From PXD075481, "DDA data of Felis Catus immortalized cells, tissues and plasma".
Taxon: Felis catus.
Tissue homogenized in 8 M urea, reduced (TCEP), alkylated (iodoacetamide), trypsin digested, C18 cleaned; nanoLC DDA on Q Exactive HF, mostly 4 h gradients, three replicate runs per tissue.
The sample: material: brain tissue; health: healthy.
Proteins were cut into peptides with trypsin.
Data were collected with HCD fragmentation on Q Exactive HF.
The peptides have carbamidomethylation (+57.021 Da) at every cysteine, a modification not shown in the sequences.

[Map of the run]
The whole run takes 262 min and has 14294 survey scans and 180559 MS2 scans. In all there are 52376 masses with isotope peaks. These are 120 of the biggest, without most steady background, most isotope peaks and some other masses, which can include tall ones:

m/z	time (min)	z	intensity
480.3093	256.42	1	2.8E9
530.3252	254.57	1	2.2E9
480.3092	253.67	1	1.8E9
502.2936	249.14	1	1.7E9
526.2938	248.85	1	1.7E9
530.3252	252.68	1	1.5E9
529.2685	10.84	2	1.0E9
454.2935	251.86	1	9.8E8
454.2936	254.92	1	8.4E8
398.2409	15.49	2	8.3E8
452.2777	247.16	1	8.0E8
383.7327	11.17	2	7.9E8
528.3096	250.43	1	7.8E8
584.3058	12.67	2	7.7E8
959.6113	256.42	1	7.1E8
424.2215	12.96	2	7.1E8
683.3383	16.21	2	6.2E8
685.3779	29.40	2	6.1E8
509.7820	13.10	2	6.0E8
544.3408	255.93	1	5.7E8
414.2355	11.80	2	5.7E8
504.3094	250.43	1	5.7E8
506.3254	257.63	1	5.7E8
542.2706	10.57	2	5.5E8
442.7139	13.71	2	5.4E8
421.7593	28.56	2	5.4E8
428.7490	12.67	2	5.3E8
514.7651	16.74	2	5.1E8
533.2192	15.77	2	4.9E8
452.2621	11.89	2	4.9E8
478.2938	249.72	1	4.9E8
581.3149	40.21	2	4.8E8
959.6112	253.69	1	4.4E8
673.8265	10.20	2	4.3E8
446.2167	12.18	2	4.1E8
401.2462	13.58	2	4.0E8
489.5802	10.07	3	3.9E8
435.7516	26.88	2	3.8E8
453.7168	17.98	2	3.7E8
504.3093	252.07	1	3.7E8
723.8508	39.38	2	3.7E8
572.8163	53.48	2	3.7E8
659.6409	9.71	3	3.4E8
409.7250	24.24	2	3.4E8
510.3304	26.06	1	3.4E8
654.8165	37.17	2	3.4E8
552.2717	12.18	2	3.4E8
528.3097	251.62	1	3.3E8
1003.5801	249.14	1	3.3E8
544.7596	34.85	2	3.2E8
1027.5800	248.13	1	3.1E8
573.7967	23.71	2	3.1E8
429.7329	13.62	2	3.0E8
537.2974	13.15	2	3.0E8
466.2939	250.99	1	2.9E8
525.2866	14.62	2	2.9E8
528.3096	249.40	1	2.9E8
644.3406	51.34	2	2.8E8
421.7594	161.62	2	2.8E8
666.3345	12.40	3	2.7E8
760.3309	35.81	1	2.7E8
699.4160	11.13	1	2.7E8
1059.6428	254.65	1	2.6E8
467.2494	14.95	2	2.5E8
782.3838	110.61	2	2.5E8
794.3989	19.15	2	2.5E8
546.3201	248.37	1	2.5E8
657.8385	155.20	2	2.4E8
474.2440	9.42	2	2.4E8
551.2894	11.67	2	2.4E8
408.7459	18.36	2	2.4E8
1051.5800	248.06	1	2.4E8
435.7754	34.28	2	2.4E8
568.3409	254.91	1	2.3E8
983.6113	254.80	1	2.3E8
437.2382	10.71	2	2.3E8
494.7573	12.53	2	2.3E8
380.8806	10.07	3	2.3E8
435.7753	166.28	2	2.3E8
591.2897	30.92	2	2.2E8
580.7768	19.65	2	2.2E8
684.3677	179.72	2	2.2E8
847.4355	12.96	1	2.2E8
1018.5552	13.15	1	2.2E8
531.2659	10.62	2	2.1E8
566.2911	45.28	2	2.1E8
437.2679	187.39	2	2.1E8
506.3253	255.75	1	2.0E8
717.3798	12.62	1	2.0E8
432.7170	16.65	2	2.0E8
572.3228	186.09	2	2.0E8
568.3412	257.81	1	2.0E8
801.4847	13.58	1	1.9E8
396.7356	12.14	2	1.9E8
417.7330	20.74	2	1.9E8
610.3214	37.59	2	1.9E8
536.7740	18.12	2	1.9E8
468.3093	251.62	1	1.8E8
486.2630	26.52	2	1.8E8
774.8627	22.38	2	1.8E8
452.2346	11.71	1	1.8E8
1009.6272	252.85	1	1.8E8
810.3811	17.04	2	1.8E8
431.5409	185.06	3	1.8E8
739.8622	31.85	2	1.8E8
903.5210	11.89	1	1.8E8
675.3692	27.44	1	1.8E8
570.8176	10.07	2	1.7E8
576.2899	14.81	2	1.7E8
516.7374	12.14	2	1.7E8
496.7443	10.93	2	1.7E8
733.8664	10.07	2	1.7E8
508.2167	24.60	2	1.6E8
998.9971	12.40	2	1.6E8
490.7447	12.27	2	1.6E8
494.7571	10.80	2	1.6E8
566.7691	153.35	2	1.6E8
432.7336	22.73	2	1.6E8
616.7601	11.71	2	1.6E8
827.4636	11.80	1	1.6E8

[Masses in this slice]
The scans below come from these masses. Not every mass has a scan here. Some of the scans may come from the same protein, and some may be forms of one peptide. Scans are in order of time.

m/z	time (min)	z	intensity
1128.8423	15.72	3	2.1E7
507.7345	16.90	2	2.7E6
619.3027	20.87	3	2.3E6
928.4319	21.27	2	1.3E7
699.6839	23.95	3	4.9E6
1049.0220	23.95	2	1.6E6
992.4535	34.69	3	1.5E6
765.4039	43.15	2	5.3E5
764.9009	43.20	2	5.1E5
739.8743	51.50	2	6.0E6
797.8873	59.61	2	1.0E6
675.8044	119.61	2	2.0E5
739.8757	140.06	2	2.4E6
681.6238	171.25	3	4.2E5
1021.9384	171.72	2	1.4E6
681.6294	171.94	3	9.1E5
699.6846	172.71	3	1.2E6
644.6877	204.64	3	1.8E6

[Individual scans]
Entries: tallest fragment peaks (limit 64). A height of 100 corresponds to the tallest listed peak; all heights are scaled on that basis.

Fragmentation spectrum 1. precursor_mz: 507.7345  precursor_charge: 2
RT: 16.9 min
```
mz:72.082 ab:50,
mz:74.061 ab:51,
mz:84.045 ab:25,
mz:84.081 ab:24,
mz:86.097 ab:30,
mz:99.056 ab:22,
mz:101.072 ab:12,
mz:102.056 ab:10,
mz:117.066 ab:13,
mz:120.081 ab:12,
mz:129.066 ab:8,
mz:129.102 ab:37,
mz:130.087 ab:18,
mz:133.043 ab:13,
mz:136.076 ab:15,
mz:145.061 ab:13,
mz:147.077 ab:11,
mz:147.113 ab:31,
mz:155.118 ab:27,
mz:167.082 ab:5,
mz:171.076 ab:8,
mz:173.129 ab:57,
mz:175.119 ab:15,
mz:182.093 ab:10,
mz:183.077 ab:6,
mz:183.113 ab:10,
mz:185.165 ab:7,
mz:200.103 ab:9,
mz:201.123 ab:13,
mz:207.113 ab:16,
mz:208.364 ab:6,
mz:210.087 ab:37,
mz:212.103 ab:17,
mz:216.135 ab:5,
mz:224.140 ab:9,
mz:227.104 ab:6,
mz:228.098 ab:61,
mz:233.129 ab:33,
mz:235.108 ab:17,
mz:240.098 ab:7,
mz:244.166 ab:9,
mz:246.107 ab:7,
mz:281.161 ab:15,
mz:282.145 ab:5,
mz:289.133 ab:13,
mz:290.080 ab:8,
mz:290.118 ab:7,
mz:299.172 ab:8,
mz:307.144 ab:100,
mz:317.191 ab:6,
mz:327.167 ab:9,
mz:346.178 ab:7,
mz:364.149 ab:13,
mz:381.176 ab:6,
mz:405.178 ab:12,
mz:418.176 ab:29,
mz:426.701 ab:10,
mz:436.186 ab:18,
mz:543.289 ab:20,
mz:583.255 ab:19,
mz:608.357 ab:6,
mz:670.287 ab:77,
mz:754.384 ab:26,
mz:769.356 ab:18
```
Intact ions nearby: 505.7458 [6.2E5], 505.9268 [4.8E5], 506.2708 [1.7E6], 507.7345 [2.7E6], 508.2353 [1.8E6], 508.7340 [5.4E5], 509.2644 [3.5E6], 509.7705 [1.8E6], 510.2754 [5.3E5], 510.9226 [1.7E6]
Marked peaks:
  72.082 imm(V)
  74.061 imm(T)
  84.045 imm(E-H2O)
  84.081 imm(K-NH3)
  102.056 imm(E)
  117.066 a2
  120.081 imm(F)
  129.102 y1-H2O
  130.087 y1-NH3
  133.043 imm(C(cam))
  145.061 b2
  147.113 y1
  173.129 int(TV-CO)
  183.113 int(TV-H2O)
  201.123 int(TV)
  207.113 int(SF-CO)
  228.098 b3-H2O
  235.108 int(SF)
  246.107 b3
  289.133 y2-H2O
  290.080 int(EC)
  290.118 y2-NH3
  307.144 y2
  327.167 b4-H2O
  364.149 int(SFE)
  418.176 y3-H2O
  426.701 y7-H2O²⁺
  436.186 y3
  583.255 y4
  670.287 y5
  769.356 y6
Best match: GSTVSFECK
Estimated confidence: 0.99
Could also be: none in contention

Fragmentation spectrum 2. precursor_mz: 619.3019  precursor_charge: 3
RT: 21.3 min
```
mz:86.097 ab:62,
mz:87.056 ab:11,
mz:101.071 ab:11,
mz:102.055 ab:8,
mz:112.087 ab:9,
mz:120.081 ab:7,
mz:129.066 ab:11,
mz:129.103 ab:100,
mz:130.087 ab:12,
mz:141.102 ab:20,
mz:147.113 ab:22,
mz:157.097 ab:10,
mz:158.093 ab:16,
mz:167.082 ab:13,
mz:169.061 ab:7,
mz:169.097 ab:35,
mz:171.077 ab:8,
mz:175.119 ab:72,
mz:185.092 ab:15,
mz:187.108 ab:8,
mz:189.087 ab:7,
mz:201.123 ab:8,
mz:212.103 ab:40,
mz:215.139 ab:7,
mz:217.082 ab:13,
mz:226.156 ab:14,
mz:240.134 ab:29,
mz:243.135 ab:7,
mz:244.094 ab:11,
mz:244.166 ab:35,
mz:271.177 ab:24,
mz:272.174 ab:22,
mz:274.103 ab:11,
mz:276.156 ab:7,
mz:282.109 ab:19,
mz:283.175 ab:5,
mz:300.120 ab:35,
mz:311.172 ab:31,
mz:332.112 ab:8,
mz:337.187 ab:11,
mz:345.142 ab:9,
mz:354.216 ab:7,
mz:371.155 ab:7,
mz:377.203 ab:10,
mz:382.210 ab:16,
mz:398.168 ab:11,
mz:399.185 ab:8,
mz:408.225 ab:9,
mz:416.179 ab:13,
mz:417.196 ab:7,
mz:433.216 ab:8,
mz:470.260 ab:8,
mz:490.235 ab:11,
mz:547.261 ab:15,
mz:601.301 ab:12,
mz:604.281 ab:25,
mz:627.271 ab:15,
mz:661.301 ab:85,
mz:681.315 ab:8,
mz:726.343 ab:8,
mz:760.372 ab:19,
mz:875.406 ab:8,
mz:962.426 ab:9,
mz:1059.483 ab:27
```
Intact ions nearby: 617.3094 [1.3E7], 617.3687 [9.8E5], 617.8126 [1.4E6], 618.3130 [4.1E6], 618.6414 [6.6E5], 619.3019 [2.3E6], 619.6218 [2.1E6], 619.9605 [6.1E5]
Marked peaks:
  87.056 imm(N)
  112.087 imm(R-NH3)
  158.093 y1-NH3
  175.119 y1
  189.087 a2
  217.082 b2
  240.134 int(AAP)
  244.094 int(DGA)
  274.103 b3
  282.109 int(PSD-H2O)
  300.120 int(PSD)
  311.172 int(PNV)
  345.142 b4
  371.155 int(APSD)
  382.210 int(APNV)
  398.168 b5-H2O
  399.185 int(PSDV)
  416.179 b5
  433.216 y4
  490.235 y5
  547.261 y6
  604.281 y7
  627.271 b7
  661.301 y8
  726.343 b8
  760.372 y9
  875.406 y10
  962.426 y11
  1059.483 y12
Best match: TDGAAPNVAPSDVGGGGGSNR
Estimated confidence: 0.90
Could also be: none in contention

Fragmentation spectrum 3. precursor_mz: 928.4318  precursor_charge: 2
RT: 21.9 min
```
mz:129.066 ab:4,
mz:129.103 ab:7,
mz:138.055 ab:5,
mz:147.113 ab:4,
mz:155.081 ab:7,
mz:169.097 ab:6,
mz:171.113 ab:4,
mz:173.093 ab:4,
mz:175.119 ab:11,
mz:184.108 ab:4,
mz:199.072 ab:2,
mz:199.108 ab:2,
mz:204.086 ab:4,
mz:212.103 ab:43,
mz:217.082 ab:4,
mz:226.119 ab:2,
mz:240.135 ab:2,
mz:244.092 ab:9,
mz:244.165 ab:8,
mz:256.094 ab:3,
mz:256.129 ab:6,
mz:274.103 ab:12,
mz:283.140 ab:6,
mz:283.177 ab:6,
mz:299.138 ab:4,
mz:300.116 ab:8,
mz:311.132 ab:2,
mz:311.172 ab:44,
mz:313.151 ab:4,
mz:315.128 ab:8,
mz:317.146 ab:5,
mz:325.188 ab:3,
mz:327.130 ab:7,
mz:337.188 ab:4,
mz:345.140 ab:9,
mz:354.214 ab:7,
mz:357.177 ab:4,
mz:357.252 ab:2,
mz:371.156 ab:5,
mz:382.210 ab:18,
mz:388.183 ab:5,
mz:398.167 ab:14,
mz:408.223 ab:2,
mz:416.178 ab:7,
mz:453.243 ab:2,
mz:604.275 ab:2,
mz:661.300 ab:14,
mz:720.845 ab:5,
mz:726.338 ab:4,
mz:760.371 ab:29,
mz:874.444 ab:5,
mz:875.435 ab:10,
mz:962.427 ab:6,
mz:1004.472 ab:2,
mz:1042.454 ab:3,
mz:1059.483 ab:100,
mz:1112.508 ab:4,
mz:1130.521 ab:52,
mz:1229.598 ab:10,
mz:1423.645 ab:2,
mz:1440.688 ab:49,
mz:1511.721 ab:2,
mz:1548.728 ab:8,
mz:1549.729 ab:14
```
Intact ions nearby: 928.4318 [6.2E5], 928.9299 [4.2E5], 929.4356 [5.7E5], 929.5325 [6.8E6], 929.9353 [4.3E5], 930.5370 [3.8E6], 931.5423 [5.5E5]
Same neutral mass as scan 2, in a different charge state. Recurring here: that scan's b5, b8, y1, y7, y8, y9, y11 and y12.
Marked peaks:
  129.066 int(GA)
  169.097 int(AP)
  171.113 int(VA)
  175.119 y1
  184.108 int(PN-CO)
  199.072 b2-H2O
  212.103 int(PN)
  217.082 b2
  240.135 int(AAP)
  244.092 int(DGA)
  256.094 b3-H2O
  256.129 int(APS)
  274.103 b3
  283.140 int(APN)
  311.172 int(PNV)
  315.128 int(DGAA)
  317.146 a4
  327.130 b4-H2O
  345.140 b4
  371.156 int(APSD)
  382.210 int(APNV)
  388.183 a5
  398.167 b5-H2O
  416.178 b5
  604.275 y7
  661.300 y8
  720.845 y16²⁺
  726.338 b8
  760.371 y9
  962.427 y11
  1042.454 y12-NH3
  1059.483 y12
  1112.508 y13-H2O
  1130.521 y13
  1229.598 y14
  1423.645 b17
  1440.688 y16
  1511.721 y17
Best match: TDGAAPNVAPSDVGGGGGSNR
Estimated confidence: 0.99
Could also be: none in contention

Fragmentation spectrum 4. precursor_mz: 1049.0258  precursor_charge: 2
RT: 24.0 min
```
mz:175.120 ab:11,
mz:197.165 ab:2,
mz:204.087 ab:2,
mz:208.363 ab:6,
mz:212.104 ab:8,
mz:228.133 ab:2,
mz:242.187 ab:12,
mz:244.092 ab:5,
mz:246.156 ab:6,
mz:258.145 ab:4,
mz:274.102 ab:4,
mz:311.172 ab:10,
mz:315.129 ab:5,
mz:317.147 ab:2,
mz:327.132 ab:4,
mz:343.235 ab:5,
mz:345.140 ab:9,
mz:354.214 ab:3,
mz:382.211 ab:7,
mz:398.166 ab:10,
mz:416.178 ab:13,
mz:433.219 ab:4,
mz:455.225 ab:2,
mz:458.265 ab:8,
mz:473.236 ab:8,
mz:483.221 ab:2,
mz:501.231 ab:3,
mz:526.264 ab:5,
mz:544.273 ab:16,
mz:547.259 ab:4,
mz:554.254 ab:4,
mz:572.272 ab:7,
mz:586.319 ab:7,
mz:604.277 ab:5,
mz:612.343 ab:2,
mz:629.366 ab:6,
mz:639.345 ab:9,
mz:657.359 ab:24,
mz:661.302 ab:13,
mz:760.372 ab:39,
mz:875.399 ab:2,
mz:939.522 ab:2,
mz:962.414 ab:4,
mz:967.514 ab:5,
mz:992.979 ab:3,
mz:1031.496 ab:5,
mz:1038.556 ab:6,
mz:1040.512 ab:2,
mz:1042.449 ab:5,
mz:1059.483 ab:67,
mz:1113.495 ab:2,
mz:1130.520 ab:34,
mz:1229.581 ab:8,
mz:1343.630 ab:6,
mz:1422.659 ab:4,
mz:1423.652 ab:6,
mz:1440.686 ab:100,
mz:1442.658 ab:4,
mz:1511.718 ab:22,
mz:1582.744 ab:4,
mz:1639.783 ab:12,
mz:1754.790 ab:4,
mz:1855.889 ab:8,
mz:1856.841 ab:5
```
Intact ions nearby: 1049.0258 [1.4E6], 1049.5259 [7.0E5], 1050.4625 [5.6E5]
Relative to scan 2, the neutral mass is about 241.15 Da heavier. Shared peaks include that scan's y1, y4, y6, y7, y8, y9, y10 and y12. Shifted by that mass: scan 2's b8 to 967.514 (b10 here).
Marked peaks:
  175.120 y1
  212.104 int(PN)
  242.187 b2
  244.092 int(DGA)
  274.102 int(TDG)
  311.172 int(PNV)
  315.129 int(DGAA)
  343.235 b3
  345.140 int(TDGA)
  382.211 int(APNV)
  433.219 y4
  458.265 b4
  547.259 y6
  586.319 b6
  604.277 y7
  629.366 a7
  639.345 b7-H2O
  657.359 b7
  661.302 y8
  760.372 y9
  875.399 y10
  939.522 a10
  967.514 b10
  1038.556 b11
  1040.512 p-NH3²⁺
  1042.449 y12-NH3
  1059.483 y12
  1113.495 y13-NH3
  1130.520 y13
  1229.581 y14
  1343.630 y15
  1422.659 y16-H2O
  1423.652 y16-NH3
  1440.686 y16
  1511.718 y17
  1582.744 y18
  1639.783 y19
  1754.790 y20
Best match: IKTDGAAPNVAPSDVGGGGGSNR
Estimated confidence: 0.99
Could also be: none in contention

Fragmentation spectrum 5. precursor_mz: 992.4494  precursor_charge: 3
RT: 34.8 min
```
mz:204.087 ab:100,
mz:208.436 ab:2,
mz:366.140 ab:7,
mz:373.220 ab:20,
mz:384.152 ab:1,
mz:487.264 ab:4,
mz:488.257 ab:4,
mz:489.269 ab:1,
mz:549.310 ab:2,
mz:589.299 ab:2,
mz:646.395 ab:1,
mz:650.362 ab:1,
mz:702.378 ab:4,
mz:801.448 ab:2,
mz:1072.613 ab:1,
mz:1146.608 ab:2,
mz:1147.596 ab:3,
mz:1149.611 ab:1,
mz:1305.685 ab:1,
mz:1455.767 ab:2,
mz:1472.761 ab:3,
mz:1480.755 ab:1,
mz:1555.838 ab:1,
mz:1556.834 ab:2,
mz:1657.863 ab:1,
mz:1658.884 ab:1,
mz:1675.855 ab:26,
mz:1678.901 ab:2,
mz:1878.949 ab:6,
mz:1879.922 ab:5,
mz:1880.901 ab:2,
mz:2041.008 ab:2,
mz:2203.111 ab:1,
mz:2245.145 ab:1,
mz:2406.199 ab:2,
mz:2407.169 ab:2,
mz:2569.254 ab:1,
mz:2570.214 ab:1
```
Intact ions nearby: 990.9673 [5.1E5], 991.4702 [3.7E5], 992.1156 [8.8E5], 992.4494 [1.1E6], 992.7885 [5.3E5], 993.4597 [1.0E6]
Marked peaks:
  204.087 HexNAc
  366.140 HexHexNAc
  373.220 y3
  384.152 b4-NH3
  589.299 y5
  702.378 y6
  801.448 y7
  1072.613 y10
  1472.761 Y0
  1675.855 Y1
  1878.949 Y2
  2041.008 Y3
Best match: AN[Glycan:HexNAc5Hex3]NTGTLVITDPTR with an M+1 precursor
Estimated confidence: 0.90
Could also be: none in contention

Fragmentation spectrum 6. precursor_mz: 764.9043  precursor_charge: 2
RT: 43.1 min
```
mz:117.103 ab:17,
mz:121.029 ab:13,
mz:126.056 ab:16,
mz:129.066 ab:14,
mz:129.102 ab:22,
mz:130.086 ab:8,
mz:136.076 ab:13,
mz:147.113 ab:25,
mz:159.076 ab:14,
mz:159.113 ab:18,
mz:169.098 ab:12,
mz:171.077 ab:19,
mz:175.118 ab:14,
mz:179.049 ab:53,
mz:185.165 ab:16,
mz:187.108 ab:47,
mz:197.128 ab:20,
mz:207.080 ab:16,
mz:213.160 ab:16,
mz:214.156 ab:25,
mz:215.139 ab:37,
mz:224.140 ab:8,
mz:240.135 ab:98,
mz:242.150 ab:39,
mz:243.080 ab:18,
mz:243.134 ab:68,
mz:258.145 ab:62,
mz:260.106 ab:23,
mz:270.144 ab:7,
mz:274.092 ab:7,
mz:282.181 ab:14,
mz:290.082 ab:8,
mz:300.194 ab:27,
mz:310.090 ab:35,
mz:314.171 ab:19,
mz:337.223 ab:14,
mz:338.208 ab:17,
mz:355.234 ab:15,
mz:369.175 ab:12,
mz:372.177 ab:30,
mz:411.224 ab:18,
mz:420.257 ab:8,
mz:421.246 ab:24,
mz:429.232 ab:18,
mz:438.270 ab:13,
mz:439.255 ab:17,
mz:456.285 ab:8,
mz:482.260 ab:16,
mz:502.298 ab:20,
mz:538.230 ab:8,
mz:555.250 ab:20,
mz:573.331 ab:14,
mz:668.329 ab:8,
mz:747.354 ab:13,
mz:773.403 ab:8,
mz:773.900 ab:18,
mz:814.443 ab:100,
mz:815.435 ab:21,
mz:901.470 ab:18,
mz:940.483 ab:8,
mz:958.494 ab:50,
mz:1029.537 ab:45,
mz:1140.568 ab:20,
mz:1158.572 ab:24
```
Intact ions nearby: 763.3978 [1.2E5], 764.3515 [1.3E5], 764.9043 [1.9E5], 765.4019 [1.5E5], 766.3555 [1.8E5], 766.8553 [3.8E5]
Marked peaks:
  129.102 y1-H2O
  130.086 y1-NH3
  147.113 y1
  159.076 b2
  240.135 b3-H2O
  258.145 b3
  282.181 int(SVL-H2O)
  300.194 int(SVL)
  314.171 int(LEA)
  429.232 int(SVLE)
  482.260 b5-H2O
  502.298 y5
  573.331 y6
  814.443 y9
  901.470 y10
  940.483 y11-H2O
  958.494 y11
  1029.537 y12
  1140.568 y13-H2O
  1158.572 y13
Best match: ASVLEAGSPGSAGNALK
Estimated confidence: 0.99
Could also be: none in contention

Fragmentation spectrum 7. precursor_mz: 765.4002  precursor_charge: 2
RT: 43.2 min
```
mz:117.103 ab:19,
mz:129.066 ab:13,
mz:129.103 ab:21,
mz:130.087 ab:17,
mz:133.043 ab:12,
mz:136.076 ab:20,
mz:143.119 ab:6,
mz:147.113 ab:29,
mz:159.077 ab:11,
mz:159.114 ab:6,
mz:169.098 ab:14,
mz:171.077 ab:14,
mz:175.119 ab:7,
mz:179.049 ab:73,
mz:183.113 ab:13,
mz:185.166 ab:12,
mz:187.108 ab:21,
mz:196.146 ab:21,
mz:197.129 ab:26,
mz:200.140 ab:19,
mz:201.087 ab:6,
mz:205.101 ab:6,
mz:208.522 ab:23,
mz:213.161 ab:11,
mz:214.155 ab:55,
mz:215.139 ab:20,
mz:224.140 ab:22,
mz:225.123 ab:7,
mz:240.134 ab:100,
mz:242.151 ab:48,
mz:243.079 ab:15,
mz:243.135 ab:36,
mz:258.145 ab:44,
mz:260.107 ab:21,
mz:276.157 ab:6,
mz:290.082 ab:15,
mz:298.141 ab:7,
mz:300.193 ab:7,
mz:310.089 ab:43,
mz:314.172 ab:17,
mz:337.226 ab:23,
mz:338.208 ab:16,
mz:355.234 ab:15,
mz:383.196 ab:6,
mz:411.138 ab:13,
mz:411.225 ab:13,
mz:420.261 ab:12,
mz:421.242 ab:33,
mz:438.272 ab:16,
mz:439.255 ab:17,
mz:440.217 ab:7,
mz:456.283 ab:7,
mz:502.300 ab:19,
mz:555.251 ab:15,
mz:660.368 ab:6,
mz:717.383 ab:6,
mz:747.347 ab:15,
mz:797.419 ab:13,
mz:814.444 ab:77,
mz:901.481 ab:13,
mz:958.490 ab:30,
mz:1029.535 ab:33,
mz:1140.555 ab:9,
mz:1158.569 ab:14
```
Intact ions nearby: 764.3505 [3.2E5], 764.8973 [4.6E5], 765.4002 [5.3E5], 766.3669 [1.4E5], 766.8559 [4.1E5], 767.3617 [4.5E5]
Marked peaks:
  129.103 y1-H2O
  130.087 y1-NH3
  147.113 y1
  159.077 b2
  240.134 b3-H2O
  258.145 b3
  300.193 int(SVL)
  314.172 int(LEA)
  502.300 y5
  660.368 y7
  717.383 y8
  797.419 y9-NH3
  814.444 y9
  901.481 y10
  958.490 y11
  1029.535 y12
  1140.555 y13-H2O
  1158.569 y13
Best match: ASVLEAGSPGSAGNALK with an M+1 precursor
Estimated confidence: 0.99
Could also be: none in contention

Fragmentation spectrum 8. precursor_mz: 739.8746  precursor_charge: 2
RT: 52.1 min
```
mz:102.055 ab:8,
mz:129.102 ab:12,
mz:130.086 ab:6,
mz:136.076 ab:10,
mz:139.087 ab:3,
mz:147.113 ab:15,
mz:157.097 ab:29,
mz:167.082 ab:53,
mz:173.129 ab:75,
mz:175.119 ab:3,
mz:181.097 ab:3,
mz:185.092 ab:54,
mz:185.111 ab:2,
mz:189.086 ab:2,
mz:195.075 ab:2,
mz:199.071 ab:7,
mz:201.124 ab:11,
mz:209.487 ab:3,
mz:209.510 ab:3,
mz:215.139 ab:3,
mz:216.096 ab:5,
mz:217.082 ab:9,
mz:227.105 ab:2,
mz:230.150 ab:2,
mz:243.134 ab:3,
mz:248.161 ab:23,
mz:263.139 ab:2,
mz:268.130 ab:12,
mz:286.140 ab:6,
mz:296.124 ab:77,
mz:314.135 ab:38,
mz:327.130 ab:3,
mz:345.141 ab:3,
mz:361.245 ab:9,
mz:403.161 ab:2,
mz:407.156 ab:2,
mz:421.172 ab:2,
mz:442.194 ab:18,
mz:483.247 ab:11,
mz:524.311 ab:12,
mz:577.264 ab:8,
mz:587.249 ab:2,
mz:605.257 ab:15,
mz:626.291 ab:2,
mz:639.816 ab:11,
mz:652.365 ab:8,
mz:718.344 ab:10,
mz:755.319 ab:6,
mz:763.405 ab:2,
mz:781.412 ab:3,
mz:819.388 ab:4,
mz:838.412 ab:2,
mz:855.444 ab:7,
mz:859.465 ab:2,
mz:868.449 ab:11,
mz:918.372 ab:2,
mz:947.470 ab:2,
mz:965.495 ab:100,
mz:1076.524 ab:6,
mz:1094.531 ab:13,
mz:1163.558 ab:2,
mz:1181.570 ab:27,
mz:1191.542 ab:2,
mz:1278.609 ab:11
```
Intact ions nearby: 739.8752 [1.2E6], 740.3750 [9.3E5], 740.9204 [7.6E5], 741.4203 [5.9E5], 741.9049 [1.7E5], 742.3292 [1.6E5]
Marked peaks:
  102.055 imm(E)
  129.102 y1-H2O
  130.086 y1-NH3
  136.076 imm(Y)
  147.113 y1
  157.097 int(PS-CO)
  167.082 int(PS-H2O)
  173.129 a2
  185.092 int(PS)
  189.086 int(SE-CO)
  199.071 int(SE-H2O)
  201.124 b2
  215.139 int(LT)
  217.082 int(SE)
  227.105 int(EP)
  230.150 y2-H2O
  248.161 y2
  296.124 int(PSE-H2O)
  314.135 int(PSE)
  327.130 int(SEQ-H2O)
  345.141 int(SEQ)
  361.245 y3
  403.161 int(EQY-H2O)
  421.172 int(EQY)
  442.194 int(PSEQ)
  483.247 y8²⁺
  524.311 y4
  605.257 int(PSEQY)
  639.816 y11²⁺
  652.365 y5
  718.344 int(PSEQYL)
  763.405 y6-H2O
  781.412 y6
  868.449 y7
  947.470 y8-H2O
  965.495 y8
  1076.524 y9-H2O
  1094.531 y9
  1163.558 y10-H2O
  1181.570 y10
  1278.609 y11
Best match: SLPSEPSEQYLTK
Estimated confidence: 0.99
Could also be: none in contention

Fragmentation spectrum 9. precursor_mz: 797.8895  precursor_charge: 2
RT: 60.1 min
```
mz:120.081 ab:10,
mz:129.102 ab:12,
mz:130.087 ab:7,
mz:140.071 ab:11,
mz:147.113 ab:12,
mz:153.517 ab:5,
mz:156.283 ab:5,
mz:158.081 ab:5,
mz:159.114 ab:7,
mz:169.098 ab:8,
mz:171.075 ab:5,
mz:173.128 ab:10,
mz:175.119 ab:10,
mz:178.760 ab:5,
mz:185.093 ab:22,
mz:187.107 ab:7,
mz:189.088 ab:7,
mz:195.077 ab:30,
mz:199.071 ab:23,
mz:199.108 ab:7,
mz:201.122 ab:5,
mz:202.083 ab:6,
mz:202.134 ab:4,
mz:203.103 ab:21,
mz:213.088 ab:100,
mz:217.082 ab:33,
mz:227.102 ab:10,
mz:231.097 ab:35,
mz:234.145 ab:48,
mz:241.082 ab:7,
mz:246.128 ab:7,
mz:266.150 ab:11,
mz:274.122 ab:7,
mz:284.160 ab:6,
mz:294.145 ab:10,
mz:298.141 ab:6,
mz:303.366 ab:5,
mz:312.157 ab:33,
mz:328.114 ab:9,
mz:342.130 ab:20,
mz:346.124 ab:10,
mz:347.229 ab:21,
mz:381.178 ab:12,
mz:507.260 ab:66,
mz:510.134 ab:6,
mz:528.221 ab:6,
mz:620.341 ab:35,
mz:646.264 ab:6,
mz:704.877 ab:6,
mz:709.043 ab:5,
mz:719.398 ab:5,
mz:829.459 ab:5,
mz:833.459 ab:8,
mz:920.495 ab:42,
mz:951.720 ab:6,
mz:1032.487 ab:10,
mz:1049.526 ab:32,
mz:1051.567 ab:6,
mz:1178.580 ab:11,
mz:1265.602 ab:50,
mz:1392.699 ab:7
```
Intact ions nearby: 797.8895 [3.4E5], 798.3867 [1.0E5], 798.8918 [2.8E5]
Marked peaks: -
Best match: no peptide assigned

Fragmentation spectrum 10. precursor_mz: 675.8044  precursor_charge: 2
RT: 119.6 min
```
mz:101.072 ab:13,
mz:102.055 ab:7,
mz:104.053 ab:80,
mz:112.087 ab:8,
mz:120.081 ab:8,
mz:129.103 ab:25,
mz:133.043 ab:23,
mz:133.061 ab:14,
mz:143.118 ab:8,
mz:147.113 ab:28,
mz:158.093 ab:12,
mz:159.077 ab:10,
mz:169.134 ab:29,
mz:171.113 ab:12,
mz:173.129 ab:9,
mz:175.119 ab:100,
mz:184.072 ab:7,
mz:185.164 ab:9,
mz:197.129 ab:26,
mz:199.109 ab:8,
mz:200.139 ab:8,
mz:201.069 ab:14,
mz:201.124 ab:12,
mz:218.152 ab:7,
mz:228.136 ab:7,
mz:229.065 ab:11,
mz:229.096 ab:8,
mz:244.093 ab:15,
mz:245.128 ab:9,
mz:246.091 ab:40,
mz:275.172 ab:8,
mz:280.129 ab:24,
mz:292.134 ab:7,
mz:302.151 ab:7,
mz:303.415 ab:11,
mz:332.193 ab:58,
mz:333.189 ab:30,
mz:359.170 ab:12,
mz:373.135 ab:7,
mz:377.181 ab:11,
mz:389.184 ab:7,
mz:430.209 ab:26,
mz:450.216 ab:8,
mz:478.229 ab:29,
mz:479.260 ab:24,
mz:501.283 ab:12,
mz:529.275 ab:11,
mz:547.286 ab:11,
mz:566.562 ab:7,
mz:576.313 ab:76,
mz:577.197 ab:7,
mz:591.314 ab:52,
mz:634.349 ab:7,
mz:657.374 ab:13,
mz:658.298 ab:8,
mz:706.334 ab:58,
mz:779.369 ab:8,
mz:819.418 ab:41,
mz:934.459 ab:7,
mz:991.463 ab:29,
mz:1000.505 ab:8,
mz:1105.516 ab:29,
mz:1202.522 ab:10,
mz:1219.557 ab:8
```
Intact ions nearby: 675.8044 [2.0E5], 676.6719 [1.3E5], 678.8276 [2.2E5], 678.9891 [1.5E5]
Marked peaks:
  104.053 imm(M)
  112.087 imm(R-NH3)
  158.093 y1-NH3
  175.119 y1
  229.065 b2-NH3
  246.091 b2
  359.170 y3-H2O
  377.181 y3
  478.229 y4
  591.314 y5
  706.334 y6
  819.418 y7
  934.459 y8
  991.463 y9
  1105.516 y10
  1202.522 y11-NH3
  1219.557 y11
Best match: MNNGDIDLTSDR
Estimated confidence: 0.99
Could also be: none in contention

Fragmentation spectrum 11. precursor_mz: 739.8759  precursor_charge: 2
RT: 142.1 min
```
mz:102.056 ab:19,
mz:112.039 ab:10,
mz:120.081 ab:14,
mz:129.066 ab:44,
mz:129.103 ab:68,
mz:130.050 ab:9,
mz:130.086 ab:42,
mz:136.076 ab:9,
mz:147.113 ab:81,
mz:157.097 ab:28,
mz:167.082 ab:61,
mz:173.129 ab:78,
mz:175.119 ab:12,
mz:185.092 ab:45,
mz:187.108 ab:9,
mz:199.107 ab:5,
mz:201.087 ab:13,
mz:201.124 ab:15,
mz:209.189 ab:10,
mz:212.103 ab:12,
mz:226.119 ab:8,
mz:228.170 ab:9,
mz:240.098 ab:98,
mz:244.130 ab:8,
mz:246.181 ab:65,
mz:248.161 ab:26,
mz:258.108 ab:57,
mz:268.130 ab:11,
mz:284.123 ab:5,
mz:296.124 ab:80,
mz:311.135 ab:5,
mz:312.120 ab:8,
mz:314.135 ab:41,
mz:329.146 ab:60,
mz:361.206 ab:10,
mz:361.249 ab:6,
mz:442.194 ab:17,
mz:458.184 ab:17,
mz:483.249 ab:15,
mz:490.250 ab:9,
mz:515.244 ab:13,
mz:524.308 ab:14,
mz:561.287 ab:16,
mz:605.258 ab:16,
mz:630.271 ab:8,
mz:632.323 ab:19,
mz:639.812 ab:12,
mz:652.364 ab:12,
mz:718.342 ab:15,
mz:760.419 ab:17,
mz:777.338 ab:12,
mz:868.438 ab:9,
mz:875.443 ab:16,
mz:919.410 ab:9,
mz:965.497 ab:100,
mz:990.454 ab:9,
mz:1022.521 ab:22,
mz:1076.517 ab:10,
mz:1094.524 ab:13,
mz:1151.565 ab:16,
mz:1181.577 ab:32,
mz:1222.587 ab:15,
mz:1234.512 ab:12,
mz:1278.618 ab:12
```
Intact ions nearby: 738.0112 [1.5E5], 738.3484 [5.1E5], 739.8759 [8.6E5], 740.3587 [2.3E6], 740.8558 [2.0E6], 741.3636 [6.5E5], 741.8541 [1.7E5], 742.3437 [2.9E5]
The same precursor as scan 8, but 90 min later. The peaks in common include scan 8's y5, y7, y8, y8²⁺, y9, y10, y11 and y11²⁺.
Marked peaks:
  102.056 imm(E)
  129.103 y1-H2O
  130.086 y1-NH3
  136.076 imm(Y)
  147.113 y1
  173.129 a2
  201.124 b2
  248.161 y2
  296.124 int(PSE-H2O)
  314.135 int(PSE)
  361.249 y3
  442.194 int(PSEQ)
  483.249 y8²⁺
  524.308 y4
  605.258 int(PSEQY)
  639.812 y11²⁺
  652.364 y5
  718.342 int(PSEQYL)
  868.438 y7
  965.497 y8
  1076.517 y9-H2O
  1094.524 y9
  1181.577 y10
  1278.618 y11
Best match: SLPSEPSEQYLTK
Estimated confidence: 0.99
Could also be: none in contention

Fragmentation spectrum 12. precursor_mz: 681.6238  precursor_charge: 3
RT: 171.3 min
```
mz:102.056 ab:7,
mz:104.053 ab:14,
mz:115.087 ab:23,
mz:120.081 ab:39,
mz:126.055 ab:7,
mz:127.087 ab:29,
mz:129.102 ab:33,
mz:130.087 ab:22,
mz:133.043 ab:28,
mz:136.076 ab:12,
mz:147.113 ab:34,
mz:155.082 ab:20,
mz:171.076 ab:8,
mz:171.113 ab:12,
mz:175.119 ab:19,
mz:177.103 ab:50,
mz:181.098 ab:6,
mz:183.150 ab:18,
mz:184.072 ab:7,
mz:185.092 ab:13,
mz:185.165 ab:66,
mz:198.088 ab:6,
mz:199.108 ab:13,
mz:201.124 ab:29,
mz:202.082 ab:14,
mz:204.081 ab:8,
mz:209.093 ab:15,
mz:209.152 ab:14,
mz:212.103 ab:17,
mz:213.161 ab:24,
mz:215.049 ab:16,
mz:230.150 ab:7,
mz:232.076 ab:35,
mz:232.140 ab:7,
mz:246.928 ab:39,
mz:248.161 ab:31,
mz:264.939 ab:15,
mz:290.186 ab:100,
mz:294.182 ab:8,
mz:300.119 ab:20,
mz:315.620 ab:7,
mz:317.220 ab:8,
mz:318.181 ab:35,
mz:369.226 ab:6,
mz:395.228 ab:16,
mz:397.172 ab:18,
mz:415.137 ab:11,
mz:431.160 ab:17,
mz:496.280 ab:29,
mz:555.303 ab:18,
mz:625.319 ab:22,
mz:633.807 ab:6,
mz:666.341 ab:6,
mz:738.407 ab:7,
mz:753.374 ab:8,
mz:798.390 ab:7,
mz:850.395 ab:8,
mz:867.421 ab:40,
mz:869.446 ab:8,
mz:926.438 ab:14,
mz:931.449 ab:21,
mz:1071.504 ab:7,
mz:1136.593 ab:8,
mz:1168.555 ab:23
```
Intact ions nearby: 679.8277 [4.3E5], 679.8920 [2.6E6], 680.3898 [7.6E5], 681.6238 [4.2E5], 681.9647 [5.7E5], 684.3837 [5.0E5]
Marked peaks:
  102.056 imm(E)
  104.053 imm(M)
  120.081 imm(F)
  129.102 y1-H2O
  130.087 y1-NH3
  133.043 imm(C(cam))
  147.113 y1
  204.081 a2
  230.150 y2-H2O
  232.076 b2
  248.161 y2
  300.119 int(PSD)
  395.228 y3
  397.172 int(PPSD)
  415.137 b4-H2O
  431.160 int(PSDM)
  496.280 y4
  625.319 y5
  738.407 y6
  869.446 y7
  1071.504 y9
  1168.555 y10
Best match: ACNSAGCGPPSDMIETFTK
Estimated confidence: 0.99
Could also be: none in contention

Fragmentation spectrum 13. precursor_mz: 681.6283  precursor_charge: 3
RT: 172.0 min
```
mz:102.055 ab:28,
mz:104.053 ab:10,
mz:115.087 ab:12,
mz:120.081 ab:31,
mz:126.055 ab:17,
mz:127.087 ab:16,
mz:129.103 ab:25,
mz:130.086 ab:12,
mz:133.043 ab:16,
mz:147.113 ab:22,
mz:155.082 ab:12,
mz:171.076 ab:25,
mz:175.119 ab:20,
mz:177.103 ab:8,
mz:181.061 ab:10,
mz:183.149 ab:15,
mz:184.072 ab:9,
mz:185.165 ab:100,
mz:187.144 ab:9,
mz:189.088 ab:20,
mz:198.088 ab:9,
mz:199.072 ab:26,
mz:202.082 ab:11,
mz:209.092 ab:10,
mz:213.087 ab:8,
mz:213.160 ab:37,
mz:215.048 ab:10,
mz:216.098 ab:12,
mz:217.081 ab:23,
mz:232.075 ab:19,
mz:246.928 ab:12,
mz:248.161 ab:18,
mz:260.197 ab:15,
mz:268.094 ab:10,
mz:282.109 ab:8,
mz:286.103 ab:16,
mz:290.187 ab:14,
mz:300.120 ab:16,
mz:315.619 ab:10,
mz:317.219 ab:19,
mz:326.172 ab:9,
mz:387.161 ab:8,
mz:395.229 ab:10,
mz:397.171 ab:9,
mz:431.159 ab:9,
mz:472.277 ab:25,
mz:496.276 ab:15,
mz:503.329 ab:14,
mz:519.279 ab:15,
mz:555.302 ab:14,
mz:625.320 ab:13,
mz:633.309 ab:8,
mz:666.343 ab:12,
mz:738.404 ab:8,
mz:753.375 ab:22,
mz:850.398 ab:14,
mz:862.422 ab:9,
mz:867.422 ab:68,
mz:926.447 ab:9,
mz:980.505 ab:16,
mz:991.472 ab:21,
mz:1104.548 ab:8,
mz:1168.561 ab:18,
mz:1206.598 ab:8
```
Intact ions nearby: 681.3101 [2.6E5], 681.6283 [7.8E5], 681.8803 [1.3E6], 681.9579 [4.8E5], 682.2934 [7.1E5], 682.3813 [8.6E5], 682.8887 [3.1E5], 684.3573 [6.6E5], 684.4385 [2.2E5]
The same precursor as scan 12. Recurring here: that scan's b2, y1, y2, y3, y4, y5, y6 and y10.
Marked peaks:
  102.055 imm(E)
  104.053 imm(M)
  120.081 imm(F)
  129.103 y1-H2O
  130.086 y1-NH3
  133.043 imm(C(cam))
  147.113 y1
  232.075 b2
  248.161 y2
  395.229 y3
  496.276 y4
  625.320 y5
  633.309 y11²⁺
  738.404 y6
  1168.561 y10
Best match: ACNSAGCGPPSDMIETFTK
Estimated confidence: 0.99
Could also be: none in contention
Looks chimeric with: ESSESTNTTIEDEDTKVR (3+), giving y1 175.119, b2 217.081, y4 503.329, y7 862.422, y8 991.472, y9 1104.548

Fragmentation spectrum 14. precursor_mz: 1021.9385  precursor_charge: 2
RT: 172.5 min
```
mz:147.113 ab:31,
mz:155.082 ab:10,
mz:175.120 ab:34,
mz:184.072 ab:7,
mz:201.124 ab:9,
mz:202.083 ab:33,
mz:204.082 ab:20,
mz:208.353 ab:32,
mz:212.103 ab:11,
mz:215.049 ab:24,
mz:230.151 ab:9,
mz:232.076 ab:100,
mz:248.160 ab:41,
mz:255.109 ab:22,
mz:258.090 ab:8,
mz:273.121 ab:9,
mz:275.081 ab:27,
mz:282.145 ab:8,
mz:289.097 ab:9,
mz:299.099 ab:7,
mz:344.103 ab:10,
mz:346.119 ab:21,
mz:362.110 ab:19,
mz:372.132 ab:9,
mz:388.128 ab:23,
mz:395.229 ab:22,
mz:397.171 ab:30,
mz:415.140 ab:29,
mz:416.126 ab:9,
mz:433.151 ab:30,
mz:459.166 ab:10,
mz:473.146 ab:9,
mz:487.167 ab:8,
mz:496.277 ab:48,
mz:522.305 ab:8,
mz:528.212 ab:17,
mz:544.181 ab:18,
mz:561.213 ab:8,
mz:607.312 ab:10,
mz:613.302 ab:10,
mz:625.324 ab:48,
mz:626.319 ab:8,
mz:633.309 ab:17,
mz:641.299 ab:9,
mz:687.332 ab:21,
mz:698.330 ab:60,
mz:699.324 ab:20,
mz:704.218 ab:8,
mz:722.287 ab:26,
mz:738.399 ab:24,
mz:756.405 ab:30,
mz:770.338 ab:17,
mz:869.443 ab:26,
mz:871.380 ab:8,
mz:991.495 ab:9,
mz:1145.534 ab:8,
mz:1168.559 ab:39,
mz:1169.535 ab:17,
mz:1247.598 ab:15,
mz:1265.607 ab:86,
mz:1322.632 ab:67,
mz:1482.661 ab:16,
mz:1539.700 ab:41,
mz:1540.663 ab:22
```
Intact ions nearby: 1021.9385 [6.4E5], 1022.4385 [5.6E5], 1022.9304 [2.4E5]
The same neutral mass as scan 13, in a different charge state and at about the same time. Shared peaks include scan 13's y1, y2, y3, y4, y5, y6, y10 and y11²⁺.
Marked peaks:
  147.113 y1
  155.082 int(GP)
  184.072 int(NS-H2O)
  202.083 int(NS)
  204.082 a2
  230.151 y2-H2O
  232.076 b2
  248.160 y2
  255.109 int(NSA-H2O)
  273.121 int(NSA)
  275.081 int(CN)
  282.145 int(PPS)
  289.097 int(AGC)
  346.119 b3
  372.132 int(GCGP)
  395.229 y3
  397.171 int(PPSD)
  415.140 b4-H2O
  416.126 b4-NH3
  433.151 b4
  487.167 b5-NH3
  496.277 y4
  528.212 int(PPSDM)
  544.181 b6-NH3
  561.213 b6
  607.312 y5-H2O
  625.324 y5
  633.309 y11²⁺
  641.299 int(PPSDMI)
  704.218 b7-NH3
  738.399 y6
  770.338 y14²⁺
  869.443 y7
  1168.559 y10
  1247.598 y11-H2O
  1265.607 y11
  1322.632 y12
  1482.661 y13
  1539.700 y14
Best match: ACNSAGCGPPSDMIETFTK
Estimated confidence: 0.99
Could also be: none in contention

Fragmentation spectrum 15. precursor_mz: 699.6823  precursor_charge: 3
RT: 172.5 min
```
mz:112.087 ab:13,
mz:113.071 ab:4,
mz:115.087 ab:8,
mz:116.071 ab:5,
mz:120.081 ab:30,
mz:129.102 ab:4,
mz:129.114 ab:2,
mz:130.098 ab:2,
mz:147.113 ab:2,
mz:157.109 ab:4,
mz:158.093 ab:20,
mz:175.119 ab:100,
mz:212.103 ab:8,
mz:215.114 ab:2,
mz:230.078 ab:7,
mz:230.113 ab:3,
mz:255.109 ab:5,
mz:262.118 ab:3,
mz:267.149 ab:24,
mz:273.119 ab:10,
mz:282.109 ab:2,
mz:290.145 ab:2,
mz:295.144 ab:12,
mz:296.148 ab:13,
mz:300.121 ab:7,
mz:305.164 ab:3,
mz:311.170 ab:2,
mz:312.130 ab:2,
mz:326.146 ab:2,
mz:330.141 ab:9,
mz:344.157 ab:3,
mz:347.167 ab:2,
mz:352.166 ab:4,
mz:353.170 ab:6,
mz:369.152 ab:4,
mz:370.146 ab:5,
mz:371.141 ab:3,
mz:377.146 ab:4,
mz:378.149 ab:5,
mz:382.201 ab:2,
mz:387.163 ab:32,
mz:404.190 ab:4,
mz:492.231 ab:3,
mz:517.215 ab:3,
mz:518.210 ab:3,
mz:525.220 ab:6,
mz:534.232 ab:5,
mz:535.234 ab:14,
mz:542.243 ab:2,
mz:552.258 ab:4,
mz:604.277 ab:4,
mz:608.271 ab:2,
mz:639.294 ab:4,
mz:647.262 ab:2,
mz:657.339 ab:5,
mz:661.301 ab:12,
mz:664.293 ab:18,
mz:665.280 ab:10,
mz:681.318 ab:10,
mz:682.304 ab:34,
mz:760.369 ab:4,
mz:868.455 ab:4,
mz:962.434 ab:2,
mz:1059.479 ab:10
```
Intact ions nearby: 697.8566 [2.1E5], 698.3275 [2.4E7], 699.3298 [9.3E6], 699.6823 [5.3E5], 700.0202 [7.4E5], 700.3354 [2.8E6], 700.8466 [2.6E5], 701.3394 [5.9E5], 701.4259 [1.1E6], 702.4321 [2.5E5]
The same neutral mass as scan 4, at another charge, but 149 min later. Recurring here: scan 4's y1, y7, y8, y9 and y12.
Marked peaks:
  112.087 imm(R-NH3)
  129.114 imm(R)
  157.109 y1-H2O
  158.093 y1-NH3
  175.119 y1
  282.109 int(PSD-H2O)
  300.121 int(PSD)
  311.170 int(PNV)
  604.277 y7
  661.301 y8
  760.369 y9
  868.455 b9
  962.434 y11
  1059.479 y12
Best match: IKTDGAAPNVAPSDVGGGGGSNR
Estimated confidence: 0.90
Could also be: none in contention

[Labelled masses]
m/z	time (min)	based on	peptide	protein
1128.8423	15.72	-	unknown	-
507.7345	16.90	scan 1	GSTVSFECK	NRCAM
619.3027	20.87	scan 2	TDGAAPNVAPSDVGGGGGSNR	CNTN1
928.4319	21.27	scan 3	TDGAAPNVAPSDVGGGGGSNR	CNTN1
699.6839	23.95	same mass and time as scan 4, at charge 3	IKTDGAAPNVAPSDVGGGGGSNR	CNTN1
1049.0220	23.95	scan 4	IKTDGAAPNVAPSDVGGGGGSNR	CNTN1
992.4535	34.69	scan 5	AN[Glycan:HexNAc5Hex3]NTGTLVITDPTR with an M+1 precursor	CNTN1
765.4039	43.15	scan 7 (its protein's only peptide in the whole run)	ASVLEAGSPGSAGNALK with an M+1 precursor	RTN4R (rests on one peptide)
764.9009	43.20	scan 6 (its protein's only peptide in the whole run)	ASVLEAGSPGSAGNALK	RTN4R (rests on one peptide)
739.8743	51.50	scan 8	SLPSEPSEQYLTK	NRCAM
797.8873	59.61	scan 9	unknown	-
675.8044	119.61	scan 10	MNNGDIDLTSDR	CNTN1
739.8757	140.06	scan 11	SLPSEPSEQYLTK	NRCAM
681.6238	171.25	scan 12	ACNSAGCGPPSDMIETFTK	CNTN1
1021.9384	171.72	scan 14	ACNSAGCGPPSDMIETFTK	CNTN1
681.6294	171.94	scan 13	ACNSAGCGPPSDMIETFTK	CNTN1
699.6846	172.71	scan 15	IKTDGAAPNVAPSDVGGGGGSNR	CNTN1
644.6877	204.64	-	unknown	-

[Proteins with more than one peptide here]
- Scans 1, 8 and 11: 2 peptides of Neuronal cell adhesion molecule (NRCAM, A0ABI7X4R3). These scans cover residues 560-568 and 730-742 of its 1216 residues.
- Scans 2, 3, 4, 5, 10, 12, 13, 14 and 15: 5 peptides of Contactin-1 (CNTN1, A0ABI7YJX7). These scans cover residues 79-90, 493-506, 699-721 and 883-901 of its 1018 residues.